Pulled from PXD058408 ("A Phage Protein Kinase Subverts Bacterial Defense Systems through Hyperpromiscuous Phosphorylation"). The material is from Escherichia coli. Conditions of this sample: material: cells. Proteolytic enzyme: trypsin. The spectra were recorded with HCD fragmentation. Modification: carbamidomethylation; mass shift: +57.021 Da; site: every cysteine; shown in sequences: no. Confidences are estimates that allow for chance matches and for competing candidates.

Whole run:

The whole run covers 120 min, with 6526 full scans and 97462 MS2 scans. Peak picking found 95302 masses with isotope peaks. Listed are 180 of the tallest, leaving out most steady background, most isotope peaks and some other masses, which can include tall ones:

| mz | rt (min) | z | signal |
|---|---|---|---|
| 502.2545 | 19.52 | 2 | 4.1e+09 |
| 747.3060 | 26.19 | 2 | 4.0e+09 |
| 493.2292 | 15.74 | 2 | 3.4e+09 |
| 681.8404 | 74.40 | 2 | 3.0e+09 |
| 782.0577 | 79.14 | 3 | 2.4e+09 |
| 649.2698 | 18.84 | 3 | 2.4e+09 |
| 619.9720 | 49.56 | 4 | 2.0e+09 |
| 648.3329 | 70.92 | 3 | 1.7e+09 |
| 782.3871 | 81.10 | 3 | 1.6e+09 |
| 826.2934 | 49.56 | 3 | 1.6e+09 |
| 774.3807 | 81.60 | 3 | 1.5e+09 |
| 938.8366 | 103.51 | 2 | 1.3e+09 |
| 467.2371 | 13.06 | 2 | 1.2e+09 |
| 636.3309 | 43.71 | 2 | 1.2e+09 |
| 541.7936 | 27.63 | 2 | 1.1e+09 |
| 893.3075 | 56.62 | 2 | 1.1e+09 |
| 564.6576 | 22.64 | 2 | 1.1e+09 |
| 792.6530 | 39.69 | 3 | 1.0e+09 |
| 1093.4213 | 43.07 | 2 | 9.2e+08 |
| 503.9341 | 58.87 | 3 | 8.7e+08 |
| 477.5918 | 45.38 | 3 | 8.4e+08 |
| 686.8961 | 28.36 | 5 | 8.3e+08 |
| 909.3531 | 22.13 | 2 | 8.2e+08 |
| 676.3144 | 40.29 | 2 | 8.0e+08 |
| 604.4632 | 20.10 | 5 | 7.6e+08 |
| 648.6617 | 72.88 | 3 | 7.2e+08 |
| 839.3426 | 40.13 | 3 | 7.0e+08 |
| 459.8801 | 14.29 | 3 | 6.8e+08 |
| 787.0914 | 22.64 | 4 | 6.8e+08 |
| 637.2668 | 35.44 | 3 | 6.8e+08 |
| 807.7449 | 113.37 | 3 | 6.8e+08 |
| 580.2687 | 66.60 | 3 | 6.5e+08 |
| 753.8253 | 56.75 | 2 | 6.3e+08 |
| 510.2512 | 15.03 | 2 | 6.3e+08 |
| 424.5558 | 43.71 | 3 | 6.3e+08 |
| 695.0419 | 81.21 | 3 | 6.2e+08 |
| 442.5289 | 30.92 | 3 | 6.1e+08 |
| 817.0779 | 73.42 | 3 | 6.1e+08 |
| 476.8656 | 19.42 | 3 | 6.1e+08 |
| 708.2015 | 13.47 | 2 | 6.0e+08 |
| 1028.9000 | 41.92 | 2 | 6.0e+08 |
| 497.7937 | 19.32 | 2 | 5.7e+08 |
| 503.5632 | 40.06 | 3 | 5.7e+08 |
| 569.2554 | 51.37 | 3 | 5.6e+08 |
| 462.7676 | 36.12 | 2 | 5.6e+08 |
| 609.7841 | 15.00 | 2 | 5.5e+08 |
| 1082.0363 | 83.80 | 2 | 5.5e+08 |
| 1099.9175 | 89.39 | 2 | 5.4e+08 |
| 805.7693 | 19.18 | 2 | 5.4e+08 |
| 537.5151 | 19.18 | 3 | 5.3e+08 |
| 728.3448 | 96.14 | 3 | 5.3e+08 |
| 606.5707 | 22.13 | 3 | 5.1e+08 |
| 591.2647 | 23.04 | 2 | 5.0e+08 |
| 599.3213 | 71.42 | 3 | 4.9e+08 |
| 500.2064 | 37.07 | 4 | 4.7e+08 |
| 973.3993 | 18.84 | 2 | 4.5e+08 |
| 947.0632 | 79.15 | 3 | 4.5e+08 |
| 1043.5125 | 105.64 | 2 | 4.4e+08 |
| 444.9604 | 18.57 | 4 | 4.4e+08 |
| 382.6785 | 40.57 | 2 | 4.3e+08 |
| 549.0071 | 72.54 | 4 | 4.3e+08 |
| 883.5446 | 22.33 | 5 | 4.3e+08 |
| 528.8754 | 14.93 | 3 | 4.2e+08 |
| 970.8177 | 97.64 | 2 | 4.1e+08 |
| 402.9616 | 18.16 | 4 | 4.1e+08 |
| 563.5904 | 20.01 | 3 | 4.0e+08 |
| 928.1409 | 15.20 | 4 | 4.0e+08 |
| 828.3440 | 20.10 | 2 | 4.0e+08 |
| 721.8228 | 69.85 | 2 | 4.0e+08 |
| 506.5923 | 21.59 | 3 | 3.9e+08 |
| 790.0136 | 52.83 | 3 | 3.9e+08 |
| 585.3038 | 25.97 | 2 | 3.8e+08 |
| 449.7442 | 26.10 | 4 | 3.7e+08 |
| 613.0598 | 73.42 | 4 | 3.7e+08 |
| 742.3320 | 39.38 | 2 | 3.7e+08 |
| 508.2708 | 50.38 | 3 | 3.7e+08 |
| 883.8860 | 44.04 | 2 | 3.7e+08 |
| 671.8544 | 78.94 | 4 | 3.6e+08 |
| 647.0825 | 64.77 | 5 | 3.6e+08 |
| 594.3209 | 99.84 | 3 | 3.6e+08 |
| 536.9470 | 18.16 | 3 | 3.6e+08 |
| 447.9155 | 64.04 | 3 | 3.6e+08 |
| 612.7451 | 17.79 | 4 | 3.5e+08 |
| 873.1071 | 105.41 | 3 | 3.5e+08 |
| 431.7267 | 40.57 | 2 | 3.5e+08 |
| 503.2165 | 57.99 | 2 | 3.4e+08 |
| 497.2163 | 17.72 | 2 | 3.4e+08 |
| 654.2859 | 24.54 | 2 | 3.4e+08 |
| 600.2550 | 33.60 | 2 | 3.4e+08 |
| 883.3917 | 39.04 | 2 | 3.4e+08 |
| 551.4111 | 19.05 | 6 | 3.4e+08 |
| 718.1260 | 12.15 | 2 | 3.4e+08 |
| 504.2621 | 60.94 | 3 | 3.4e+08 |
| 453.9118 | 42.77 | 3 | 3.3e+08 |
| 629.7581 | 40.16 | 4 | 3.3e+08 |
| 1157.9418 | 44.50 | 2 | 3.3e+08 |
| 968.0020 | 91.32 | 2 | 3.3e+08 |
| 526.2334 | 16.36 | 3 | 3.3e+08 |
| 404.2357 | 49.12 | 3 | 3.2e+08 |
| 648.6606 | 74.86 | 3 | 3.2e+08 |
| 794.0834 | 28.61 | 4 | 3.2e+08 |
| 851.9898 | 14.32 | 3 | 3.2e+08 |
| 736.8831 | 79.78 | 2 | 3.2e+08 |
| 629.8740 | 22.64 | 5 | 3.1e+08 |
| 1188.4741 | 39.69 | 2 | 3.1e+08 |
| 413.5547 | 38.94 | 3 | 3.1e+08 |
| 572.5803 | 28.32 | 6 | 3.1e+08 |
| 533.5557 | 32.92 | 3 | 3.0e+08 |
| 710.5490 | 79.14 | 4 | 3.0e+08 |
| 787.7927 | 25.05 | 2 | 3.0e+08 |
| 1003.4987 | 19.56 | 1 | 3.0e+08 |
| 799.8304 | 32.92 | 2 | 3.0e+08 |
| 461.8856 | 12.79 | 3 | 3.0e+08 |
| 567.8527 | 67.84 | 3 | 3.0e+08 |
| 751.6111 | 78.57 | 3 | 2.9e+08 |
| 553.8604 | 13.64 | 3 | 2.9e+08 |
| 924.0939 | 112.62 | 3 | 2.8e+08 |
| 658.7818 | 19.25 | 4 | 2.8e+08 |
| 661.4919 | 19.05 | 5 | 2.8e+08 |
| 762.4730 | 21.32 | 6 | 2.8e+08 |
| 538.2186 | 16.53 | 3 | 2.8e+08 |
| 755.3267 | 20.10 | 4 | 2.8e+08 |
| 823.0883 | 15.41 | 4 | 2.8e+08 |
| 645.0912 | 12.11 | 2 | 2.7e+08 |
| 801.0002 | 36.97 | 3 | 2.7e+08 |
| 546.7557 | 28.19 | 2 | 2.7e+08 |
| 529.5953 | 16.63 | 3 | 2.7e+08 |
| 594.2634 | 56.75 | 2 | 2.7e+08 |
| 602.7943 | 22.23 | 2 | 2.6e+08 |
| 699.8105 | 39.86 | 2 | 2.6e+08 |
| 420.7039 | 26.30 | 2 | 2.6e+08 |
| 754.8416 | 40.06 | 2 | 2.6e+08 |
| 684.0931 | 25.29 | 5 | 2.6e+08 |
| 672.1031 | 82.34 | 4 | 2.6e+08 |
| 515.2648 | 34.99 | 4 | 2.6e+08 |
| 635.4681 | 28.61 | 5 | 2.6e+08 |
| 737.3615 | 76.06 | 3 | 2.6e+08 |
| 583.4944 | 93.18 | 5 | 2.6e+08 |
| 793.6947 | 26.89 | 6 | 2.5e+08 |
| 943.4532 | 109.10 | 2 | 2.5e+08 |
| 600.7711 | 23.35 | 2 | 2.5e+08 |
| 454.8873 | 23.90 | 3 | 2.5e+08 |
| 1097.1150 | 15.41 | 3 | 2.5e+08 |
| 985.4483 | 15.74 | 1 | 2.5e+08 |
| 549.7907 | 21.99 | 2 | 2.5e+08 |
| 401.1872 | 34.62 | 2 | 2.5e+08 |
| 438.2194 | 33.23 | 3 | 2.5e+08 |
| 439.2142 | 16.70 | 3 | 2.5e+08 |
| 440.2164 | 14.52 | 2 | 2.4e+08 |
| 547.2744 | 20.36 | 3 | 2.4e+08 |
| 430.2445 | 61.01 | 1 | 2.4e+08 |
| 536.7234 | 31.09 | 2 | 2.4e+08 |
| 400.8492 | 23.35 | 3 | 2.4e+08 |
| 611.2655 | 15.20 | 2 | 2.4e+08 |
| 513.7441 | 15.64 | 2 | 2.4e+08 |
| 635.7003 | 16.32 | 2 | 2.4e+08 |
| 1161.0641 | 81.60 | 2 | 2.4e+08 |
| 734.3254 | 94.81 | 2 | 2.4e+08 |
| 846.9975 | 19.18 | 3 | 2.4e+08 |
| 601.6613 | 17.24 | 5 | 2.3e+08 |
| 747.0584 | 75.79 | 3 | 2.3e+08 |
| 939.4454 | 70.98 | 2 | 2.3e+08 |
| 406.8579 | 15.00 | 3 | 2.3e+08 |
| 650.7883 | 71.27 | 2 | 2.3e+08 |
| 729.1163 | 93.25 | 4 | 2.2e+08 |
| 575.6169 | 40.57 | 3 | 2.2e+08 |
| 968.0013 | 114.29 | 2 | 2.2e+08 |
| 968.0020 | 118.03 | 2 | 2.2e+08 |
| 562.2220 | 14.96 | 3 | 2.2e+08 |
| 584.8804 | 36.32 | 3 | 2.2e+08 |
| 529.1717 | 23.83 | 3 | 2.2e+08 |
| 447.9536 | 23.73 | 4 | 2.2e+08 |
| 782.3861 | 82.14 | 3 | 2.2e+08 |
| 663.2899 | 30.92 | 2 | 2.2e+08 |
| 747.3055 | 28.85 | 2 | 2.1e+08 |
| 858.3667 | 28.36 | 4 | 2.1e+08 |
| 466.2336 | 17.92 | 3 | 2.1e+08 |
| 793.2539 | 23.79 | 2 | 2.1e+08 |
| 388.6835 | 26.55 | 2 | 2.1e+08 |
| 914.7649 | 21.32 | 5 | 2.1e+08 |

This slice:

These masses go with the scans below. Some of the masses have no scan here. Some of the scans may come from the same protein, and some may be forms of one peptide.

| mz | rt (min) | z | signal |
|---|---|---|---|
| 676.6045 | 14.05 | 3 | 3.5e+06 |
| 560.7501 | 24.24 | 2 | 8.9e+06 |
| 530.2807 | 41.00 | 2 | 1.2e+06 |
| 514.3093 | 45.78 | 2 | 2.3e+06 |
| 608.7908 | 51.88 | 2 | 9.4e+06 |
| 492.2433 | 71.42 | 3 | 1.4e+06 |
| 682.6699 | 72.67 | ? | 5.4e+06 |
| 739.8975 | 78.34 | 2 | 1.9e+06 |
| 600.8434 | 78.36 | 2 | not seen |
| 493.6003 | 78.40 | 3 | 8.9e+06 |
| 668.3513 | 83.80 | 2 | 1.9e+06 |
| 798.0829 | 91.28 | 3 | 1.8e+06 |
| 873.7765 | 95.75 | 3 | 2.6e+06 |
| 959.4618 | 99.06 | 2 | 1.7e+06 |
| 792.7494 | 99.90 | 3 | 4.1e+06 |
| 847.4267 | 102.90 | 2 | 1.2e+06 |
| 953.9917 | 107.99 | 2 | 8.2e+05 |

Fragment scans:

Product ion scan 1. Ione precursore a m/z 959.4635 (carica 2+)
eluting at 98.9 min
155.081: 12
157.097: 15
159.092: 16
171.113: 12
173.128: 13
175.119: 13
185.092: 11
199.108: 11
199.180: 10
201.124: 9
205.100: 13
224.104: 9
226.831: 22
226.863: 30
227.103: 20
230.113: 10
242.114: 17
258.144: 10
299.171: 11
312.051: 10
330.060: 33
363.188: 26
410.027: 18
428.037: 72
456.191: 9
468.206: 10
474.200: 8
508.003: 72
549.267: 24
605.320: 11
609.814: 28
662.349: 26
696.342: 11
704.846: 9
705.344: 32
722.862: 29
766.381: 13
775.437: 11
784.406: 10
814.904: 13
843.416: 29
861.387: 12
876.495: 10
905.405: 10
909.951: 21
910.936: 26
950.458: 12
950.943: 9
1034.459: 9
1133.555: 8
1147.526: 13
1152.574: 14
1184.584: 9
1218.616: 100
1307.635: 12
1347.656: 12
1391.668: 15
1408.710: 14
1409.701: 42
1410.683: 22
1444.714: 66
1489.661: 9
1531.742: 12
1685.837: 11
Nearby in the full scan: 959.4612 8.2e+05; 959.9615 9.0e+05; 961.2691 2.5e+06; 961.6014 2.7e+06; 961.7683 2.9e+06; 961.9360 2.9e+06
Labelled peaks:
159.092 imm. W
205.100 a2
224.104 int GPS-H2O
242.114 int GPS
258.144 y2-H2O
363.188 y3
456.191 b5-H2O
474.200 b5
549.267 y4
609.814 y10^2
662.349 y5
722.862 y12^2
766.381 y13^2
775.437 y6
814.904 y14^2
843.416 y15^2
876.495 y7
950.458 precursor-H2O^2
950.943 precursor-NH3^2
1218.616 y10
1347.656 y11
1444.714 y12
1531.742 y13
1685.837 y15
Peptide candidates:
* TMGPSPEPNMTILWSEK, 0.99
Source protein: Formate acetyltransferase 1 (pflB, P09373)

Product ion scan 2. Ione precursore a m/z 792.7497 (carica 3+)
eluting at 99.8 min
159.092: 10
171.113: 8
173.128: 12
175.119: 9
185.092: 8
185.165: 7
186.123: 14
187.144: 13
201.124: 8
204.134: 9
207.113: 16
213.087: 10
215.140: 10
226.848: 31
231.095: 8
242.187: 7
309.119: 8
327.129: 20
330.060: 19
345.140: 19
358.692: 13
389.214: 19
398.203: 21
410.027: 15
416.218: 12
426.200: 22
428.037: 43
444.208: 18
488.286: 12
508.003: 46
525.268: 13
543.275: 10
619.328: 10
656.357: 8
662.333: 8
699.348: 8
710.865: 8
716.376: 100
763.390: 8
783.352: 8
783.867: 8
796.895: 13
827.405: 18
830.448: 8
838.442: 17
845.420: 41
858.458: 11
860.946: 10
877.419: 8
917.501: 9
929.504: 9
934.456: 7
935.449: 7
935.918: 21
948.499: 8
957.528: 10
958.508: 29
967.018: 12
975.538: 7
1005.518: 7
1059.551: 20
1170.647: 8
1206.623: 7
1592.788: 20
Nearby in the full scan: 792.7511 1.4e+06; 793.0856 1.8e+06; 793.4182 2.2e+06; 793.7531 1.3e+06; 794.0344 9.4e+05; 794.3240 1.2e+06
Labelled peaks:
186.123 y2-H2O
187.144 int TI-CO
204.134 y2
213.087 b2-H2O
215.140 int TI
231.095 b2
242.187 int LK
327.129 b3-H2O
345.140 b3
358.692 y7^2
389.214 y4
416.218 a4
426.200 b4-H2O
444.208 b4
488.286 y5
525.268 b5-H2O
543.275 b5
619.328 y6
656.357 b6
699.348 y7-NH3
716.376 y7
796.895 y15^2
827.405 y8-H2O
845.420 y8
860.946 y16^2
958.508 y9
967.018 y18^2
1059.551 y10
1206.623 y11
1592.788 y15
Peptide candidates:
* ETNVVLKPGMTFTIEPMVNAGK, 0.99
Source protein: Methionine aminopeptidase (map, P0AE20)

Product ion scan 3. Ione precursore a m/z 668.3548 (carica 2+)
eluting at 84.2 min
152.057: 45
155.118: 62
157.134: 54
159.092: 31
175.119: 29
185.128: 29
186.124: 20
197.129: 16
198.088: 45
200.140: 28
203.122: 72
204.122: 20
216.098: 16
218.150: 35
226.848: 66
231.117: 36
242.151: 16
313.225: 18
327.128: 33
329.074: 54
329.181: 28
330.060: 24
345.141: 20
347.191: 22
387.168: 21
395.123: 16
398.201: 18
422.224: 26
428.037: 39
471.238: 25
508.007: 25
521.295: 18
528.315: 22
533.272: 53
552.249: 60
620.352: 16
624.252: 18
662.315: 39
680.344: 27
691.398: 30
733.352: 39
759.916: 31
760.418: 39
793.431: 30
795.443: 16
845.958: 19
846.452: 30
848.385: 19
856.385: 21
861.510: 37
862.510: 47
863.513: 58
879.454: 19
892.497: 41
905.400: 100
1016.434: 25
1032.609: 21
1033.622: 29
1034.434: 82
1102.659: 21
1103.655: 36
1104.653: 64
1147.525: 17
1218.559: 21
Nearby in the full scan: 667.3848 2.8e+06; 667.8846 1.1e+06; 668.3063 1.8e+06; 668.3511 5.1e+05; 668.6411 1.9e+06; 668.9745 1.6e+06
Labelled peaks:
327.128 b3-H2O
345.141 b3
552.249 y5
680.344 y6
793.431 y7
892.497 y8
Peptide candidates:
* ETNVVLKPGMTF, 0.85
Source protein: Methionine aminopeptidase (map, P0AE20)

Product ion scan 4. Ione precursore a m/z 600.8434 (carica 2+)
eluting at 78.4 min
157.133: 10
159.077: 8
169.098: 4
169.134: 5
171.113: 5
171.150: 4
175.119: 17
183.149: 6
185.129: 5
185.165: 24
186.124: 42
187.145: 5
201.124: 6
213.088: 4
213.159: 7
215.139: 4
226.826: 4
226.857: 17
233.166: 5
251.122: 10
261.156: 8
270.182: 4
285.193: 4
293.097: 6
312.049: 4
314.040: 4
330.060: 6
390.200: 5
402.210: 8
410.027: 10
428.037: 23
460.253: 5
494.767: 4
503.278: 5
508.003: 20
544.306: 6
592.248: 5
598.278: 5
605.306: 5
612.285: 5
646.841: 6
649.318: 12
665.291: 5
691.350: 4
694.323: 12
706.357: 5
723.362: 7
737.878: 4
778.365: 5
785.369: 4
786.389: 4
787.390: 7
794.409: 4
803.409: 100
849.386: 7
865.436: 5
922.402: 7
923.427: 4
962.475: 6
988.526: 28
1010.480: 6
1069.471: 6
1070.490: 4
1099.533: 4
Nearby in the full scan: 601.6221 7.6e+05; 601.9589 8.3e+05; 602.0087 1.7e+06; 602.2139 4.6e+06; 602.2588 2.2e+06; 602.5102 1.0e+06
Labelled peaks:
175.119 y1
185.165 a2
213.159 b2
270.182 b3
285.193 int VGK
402.210 y7^2
494.767 y9^2
544.306 y10^2
605.306 y5
706.357 y6
786.389 y7-NH3
803.409 y7
988.526 y9
Peptide candidates:
* IVGKPTIMGER, 0.99
Source protein: Methionine aminopeptidase (map, P0AE20)

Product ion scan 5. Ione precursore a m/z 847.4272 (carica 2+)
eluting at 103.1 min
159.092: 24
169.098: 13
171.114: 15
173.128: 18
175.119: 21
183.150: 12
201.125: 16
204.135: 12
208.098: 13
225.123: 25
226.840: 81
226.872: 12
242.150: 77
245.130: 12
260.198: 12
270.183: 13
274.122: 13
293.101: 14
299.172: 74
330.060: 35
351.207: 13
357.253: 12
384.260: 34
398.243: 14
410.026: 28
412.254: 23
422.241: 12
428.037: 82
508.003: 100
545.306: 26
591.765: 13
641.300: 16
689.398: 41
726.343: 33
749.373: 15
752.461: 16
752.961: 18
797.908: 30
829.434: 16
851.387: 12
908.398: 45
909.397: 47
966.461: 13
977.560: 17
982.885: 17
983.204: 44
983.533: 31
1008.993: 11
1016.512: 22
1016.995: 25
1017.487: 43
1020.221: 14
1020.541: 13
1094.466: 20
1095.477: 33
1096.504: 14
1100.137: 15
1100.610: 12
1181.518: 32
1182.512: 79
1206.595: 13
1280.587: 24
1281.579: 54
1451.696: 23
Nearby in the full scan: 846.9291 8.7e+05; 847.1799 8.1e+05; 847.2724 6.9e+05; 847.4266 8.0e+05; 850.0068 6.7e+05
Labelled peaks:
204.135 y2
274.122 b2
Peptide candidates:
* ICIVALYLEQDDGGK, 0.60
Source protein: CDP-diacylglycerol--serine O-phosphatidyltransferase PssA (pssA, P23830), if the peptide is right

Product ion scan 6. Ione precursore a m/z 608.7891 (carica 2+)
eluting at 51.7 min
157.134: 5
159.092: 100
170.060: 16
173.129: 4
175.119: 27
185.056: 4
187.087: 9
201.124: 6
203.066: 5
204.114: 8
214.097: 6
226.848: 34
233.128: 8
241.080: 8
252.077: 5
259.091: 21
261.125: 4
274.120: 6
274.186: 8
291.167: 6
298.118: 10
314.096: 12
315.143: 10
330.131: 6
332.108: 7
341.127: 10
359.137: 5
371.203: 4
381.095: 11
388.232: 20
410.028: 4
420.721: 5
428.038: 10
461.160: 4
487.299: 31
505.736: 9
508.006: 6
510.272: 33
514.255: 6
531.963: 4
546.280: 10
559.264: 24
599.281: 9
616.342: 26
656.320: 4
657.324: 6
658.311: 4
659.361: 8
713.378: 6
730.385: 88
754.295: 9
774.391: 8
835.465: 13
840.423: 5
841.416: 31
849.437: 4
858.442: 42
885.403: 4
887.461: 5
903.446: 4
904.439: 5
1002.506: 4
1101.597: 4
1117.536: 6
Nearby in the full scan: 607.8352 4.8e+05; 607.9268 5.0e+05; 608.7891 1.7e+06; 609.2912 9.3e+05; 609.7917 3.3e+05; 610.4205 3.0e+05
Labelled peaks:
159.092 imm. W
175.119 y1
274.186 y2
315.143 int WQ
341.127 b3-H2O
359.137 b3
371.203 y3-NH3
388.232 y3
420.721 y7-H2O^2
487.299 y4
514.255 y8-NH3^2
616.342 y5
730.385 y6
841.416 y7-NH3
858.442 y7
Peptide candidates:
* GDWQNEVNVR, 0.99
Source protein: Formate acetyltransferase 1 (pflB, P09373)

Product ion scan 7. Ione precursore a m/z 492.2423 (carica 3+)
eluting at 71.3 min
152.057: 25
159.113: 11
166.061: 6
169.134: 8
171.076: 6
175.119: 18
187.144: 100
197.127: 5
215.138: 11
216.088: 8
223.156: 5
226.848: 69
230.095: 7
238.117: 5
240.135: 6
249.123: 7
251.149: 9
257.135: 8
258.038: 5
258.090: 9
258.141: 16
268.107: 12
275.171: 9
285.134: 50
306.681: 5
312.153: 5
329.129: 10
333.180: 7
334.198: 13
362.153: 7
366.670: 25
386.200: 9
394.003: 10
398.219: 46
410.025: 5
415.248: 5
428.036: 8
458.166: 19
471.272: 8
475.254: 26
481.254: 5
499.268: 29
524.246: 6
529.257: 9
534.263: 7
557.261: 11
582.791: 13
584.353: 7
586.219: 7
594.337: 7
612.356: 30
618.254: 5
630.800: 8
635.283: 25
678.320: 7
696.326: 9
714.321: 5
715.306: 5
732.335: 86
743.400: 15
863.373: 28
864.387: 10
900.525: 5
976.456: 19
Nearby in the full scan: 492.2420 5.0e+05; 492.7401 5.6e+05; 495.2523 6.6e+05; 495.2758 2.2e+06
Labelled peaks:
187.144 a2
197.127 b2-H2O
215.138 b2
223.156 int HL-CO
230.095 int PC-CO
251.149 int HL
258.090 int PC
258.141 y2-NH3
275.171 y2
285.134 int FH
306.681 b5^2
329.129 int PCA
366.670 y6^2
386.200 y3-H2O
398.219 int IFH
471.272 a4
475.254 y4
481.254 b4-H2O
499.268 b4
529.257 int FHLM
557.261 y9^2
584.353 a5
594.337 b5-H2O
612.356 b5
618.254 y5-NH3
630.800 y10^2
635.283 y5
678.320 y11-H2O^2
714.321 y6-H2O
715.306 y6-NH3
732.335 y6
743.400 b6
863.373 y7
976.456 y8
Peptide candidates:
* TIFHLMPCAEQK, 0.99
Source protein: CDP-diacylglycerol--serine O-phosphatidyltransferase PssA (pssA, P23830)

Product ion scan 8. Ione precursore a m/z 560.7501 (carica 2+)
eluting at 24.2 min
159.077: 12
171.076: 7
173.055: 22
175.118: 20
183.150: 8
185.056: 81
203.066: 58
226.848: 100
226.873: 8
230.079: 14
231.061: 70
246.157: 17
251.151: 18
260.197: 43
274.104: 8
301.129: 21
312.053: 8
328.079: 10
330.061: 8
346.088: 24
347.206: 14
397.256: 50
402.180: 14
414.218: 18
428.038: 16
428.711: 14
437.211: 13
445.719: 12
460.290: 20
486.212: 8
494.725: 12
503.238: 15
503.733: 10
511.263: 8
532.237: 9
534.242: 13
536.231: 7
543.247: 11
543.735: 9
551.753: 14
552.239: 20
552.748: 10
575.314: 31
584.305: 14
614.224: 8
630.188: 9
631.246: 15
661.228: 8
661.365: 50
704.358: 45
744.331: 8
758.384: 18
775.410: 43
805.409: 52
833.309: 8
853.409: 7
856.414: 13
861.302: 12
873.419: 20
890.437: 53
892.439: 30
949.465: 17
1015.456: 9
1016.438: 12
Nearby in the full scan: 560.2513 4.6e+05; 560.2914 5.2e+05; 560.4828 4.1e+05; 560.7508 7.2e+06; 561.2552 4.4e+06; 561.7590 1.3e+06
Labelled peaks:
203.066 a2
231.061 b2
260.197 y2
328.079 b3-H2O
346.088 b3
397.256 y3
402.180 int TYH
437.211 y7-NH3^2
445.719 y7^2
494.725 y8-NH3^2
503.238 y8^2
552.239 precursor-NH3^2
661.365 y5
758.384 y6-NH3
775.410 y6
833.309 a7
861.302 b7
890.437 y7
Peptide candidates:
* DDDNTYHLK, 0.99
Source protein: CDP-diacylglycerol--serine O-phosphatidyltransferase PssA (pssA, P23830)

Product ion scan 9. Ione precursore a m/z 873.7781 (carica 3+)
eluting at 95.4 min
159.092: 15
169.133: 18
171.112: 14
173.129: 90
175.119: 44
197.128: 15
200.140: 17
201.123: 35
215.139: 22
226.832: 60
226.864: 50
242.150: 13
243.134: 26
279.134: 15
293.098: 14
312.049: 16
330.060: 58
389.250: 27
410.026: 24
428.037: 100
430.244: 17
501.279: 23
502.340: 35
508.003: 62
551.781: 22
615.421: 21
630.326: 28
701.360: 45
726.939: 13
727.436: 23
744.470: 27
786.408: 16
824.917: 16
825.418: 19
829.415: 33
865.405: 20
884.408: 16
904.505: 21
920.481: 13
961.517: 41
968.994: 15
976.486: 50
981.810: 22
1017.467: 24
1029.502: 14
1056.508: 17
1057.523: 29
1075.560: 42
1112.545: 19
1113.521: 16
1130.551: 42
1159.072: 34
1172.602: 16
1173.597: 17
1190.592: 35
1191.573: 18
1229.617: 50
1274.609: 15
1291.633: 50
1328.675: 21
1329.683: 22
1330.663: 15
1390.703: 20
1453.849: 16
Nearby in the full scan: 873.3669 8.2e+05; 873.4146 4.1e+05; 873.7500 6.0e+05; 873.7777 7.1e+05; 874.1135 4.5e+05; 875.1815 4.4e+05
Labelled peaks:
173.129 a2
175.119 y1
197.128 int TI-H2O
201.123 b2
215.139 int TI
243.134 int EI
389.250 y3
502.340 y4
615.421 y5
727.436 y6-NH3
744.470 y6
904.505 y7
961.517 y8
976.486 y17-H2O^2
1017.467 b9
1075.560 y9
1112.545 b10-H2O
1113.521 b10-NH3
1130.551 b10
1190.592 y10
1229.617 b11
1274.609 y11-NH3
1291.633 y11
1328.675 b12
1329.683 b12+i
1390.703 y12
Peptide candidates:
* SLSAQYEHTIVVTDNGCEILTLR, 0.99
Source protein: Methionine aminopeptidase (map, P0AE20)

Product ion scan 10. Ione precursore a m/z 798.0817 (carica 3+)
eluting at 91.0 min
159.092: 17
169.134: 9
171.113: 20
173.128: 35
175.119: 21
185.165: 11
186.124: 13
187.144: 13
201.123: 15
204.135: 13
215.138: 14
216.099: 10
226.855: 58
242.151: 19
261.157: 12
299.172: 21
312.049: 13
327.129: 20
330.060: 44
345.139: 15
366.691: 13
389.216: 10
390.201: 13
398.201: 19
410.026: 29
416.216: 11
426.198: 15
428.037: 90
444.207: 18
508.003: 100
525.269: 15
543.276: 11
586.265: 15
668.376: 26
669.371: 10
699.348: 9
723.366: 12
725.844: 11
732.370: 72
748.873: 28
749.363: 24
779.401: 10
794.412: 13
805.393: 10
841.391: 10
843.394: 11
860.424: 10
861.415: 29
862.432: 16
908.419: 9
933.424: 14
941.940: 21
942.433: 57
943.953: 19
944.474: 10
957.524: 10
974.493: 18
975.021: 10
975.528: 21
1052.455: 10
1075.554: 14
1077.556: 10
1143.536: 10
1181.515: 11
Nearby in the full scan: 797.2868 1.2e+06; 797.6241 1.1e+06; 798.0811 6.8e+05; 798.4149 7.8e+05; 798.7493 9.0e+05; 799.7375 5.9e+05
Against scan 2, the neutral mass is about 16.00 Da heavier. The peaks in common include scan 2's b3, b4, b5, y2 and y4. Shifted by that mass, divided by the ion's charge: scan 2's y7 to 732.370, y7^2 to 366.691, y8 to 861.415, y9 to 974.493, y10 to 1075.554.
Labelled peaks:
186.124 y2-H2O
204.135 y2
327.129 b3-H2O
345.139 b3
366.691 y7^2
389.216 y4
416.216 a4
426.198 b4-H2O
444.207 b4
525.269 b5-H2O
543.276 b5
586.265 int PM(ox)VNAG
668.376 y7-CH4SO
732.370 y7
843.394 y8-H2O
860.424 y16-NH3^2
861.415 y8
944.474 b17-NH3^2
974.493 y9
975.021 y18^2
975.528 y18^2+i
1075.554 y10
Peptide candidates:
* ETNVVLKPGMTFTIEPM(ox)VNAGK, 0.90
Source protein: Methionine aminopeptidase (map, P0AE20)

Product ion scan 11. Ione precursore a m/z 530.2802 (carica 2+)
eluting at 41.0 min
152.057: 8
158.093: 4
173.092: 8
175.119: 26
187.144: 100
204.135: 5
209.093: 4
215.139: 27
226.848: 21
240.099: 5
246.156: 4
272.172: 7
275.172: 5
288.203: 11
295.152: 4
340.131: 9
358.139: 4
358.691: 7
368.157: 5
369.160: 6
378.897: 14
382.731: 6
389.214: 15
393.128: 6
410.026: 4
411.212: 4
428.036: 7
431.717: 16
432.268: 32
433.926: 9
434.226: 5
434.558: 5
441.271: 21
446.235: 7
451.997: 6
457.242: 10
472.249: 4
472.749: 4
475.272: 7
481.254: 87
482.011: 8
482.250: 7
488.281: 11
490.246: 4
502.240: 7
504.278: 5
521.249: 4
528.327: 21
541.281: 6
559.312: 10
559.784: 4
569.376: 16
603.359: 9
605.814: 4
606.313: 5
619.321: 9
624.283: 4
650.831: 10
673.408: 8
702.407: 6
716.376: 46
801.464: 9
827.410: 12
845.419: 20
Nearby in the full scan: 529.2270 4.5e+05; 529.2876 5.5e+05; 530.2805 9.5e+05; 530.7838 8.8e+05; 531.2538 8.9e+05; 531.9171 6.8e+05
Relative to scan 2, the neutral mass is about 1316.68 Da lighter. The peaks in common include scan 2's y2, y4, y5, y6, y7, y7^2 and y8.
Labelled peaks:
187.144 a2
204.135 y2
215.139 b2
275.172 y3
358.691 y7^2
389.214 y4
488.281 y5
619.321 y6
716.376 y7
827.410 y8-H2O
845.419 y8
Peptide candidates:
* TIEPMVNAGK, 0.99
Source protein: Methionine aminopeptidase (map, P0AE20)

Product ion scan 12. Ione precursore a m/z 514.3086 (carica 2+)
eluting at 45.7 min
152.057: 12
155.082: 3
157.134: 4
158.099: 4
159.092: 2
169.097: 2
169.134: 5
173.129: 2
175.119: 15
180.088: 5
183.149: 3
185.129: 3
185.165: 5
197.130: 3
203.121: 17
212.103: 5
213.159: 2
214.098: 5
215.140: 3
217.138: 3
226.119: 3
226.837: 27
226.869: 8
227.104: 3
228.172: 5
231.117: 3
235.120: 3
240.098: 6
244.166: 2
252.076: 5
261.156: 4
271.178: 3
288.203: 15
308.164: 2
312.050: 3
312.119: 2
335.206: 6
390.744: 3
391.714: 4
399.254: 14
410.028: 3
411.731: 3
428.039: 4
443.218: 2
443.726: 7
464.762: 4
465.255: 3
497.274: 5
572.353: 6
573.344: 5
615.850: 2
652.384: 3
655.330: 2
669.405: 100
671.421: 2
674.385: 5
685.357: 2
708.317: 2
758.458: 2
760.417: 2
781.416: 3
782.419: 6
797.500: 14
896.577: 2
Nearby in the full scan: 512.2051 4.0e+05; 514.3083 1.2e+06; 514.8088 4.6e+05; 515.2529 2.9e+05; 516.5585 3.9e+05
Labelled peaks:
155.082 int PG
175.119 y1
203.121 a2
228.172 int VK
231.117 b2
271.178 y2-NH3
288.203 y2
335.206 y6^2
390.744 y7-NH3^2
399.254 y7^2
572.353 y5
652.384 y6-NH3
669.405 y6
797.500 y7
896.577 y8
Peptide candidates:
* MVKPGINLR, 0.99
Source protein: Methionine aminopeptidase (map, P0AE20)

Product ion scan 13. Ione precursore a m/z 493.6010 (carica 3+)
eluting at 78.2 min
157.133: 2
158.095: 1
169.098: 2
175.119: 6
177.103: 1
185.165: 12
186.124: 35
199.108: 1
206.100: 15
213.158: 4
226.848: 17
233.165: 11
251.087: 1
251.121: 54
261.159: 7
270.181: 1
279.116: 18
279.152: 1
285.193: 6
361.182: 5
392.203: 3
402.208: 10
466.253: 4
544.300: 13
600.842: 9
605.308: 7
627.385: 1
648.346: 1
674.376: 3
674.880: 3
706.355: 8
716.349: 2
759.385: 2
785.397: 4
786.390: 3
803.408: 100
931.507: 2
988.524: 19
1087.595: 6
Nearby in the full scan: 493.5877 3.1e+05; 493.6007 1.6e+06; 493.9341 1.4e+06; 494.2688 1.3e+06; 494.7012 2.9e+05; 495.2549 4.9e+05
Against scan 4, this peptide measures about 278.11 Da heavier. Shared peaks include that scan's y1, y5, y6, y7, y7^2, y9 and y10^2.
Labelled peaks:
158.095 y1-NH3
175.119 y1
185.165 int IV-CO
186.124 int GK
199.108 int PT
213.158 int IV
233.165 int FI-CO
251.121 a2
261.159 int FI
270.181 int IVG
279.116 b2
285.193 int VGK
361.182 y3
392.203 b3
402.208 y7^2
466.253 y8^2
544.300 y10^2
600.842 y11^2
605.308 y5
674.376 y12^2
674.880 y12^2+i
706.355 y6
785.397 y7-H2O
803.408 y7
931.507 y8
988.524 y9
1087.595 y10
Peptide candidates:
* MFIVGKPTIMGER, 0.99
Source protein: Methionine aminopeptidase (map, P0AE20)

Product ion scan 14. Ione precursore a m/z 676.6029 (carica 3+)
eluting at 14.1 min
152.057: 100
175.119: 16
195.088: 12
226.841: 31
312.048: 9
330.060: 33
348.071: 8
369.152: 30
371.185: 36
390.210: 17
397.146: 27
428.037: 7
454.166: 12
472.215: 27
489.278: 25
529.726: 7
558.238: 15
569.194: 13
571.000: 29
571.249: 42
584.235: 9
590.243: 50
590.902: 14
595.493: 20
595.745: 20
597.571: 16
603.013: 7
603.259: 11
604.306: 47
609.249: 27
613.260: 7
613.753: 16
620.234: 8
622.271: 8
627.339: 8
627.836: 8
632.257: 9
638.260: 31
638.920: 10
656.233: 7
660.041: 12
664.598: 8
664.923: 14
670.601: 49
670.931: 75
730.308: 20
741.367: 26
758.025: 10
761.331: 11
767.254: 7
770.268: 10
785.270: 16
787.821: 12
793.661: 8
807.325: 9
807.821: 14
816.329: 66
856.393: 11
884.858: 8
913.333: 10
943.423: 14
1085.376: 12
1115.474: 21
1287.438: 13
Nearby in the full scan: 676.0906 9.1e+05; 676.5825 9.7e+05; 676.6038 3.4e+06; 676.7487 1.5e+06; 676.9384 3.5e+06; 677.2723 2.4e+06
Labelled peaks: no ion series assigned
Peptide candidates: no reliable match

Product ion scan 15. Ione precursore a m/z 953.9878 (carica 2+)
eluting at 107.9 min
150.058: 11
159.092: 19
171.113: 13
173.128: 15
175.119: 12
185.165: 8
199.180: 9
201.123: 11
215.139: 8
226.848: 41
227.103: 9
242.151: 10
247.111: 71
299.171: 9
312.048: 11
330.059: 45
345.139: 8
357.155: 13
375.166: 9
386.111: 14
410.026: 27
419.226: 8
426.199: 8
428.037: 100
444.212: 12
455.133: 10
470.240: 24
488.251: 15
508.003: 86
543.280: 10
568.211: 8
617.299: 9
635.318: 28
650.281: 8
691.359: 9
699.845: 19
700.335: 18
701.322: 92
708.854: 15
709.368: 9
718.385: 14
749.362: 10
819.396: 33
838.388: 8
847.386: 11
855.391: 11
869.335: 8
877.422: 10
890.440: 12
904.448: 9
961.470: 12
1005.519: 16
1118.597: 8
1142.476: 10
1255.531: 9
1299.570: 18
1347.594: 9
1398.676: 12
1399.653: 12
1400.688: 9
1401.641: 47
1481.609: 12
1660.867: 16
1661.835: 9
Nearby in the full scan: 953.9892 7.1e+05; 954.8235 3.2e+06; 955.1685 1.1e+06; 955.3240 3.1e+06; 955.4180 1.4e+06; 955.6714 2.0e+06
Labelled peaks:
150.058 y1
247.111 y2
345.139 b3
426.199 b4-H2O
444.212 b4
543.280 b5
617.299 y11-H2O^2
838.388 y7
1660.867 b15
Peptide candidates:
* ETNVVLKPGMTFTIEPM, 0.45
Source protein: Methionine aminopeptidase (map, P0AE20), if the peptide is right

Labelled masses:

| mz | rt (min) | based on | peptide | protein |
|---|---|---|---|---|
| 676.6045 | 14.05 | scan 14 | unassigned | - |
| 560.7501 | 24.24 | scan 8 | DDDNTYHLK | pssA |
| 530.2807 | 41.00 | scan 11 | TIEPMVNAGK | map |
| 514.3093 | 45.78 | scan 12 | MVKPGINLR | map |
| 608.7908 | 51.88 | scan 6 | GDWQNEVNVR | pflB |
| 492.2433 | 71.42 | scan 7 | TIFHLMPCAEQK | pssA |
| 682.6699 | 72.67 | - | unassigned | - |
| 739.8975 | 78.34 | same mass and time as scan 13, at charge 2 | MFIVGKPTIMGER | map |
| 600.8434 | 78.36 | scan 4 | IVGKPTIMGER | map |
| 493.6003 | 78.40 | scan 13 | MFIVGKPTIMGER | map |
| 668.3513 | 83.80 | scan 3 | ETNVVLKPGMTF | map |
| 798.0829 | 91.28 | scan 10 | ETNVVLKPGMTFTIEPM(ox)VNAGK | map |
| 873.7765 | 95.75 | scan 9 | SLSAQYEHTIVVTDNGCEILTLR | map |
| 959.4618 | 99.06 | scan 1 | TMGPSPEPNMTILWSEK | pflB |
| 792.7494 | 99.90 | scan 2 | ETNVVLKPGMTFTIEPMVNAGK | map |
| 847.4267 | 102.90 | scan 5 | ICIVALYLEQDDGGK (uncertain) | pssA, if the peptide is right |
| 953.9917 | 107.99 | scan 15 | ETNVVLKPGMTFTIEPM (only a guess) | map, if the peptide is right |

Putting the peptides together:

- Scans 1 and 6: 2 peptides of Formate acetyltransferase 1 (pflB, P09373). These scans cover residues 18-27 and 363-379 of its 760 residues.
- Scans 2, 3, 4, 9, 10, 11, 12 and 13: 7 peptides of Methionine aminopeptidase (map, P0AE20). These scans cover residues 112-124, 139-147, 190-211 and 229-251 of its 264 residues. Scan 15 may belong here too.
- Scans 7 and 8: 2 peptides of CDP-diacylglycerol--serine O-phosphatidyltransferase PssA (pssA, P23830). These scans cover residues 255-266 and 351-359 of its 451 residues. Scan 5 may belong here too.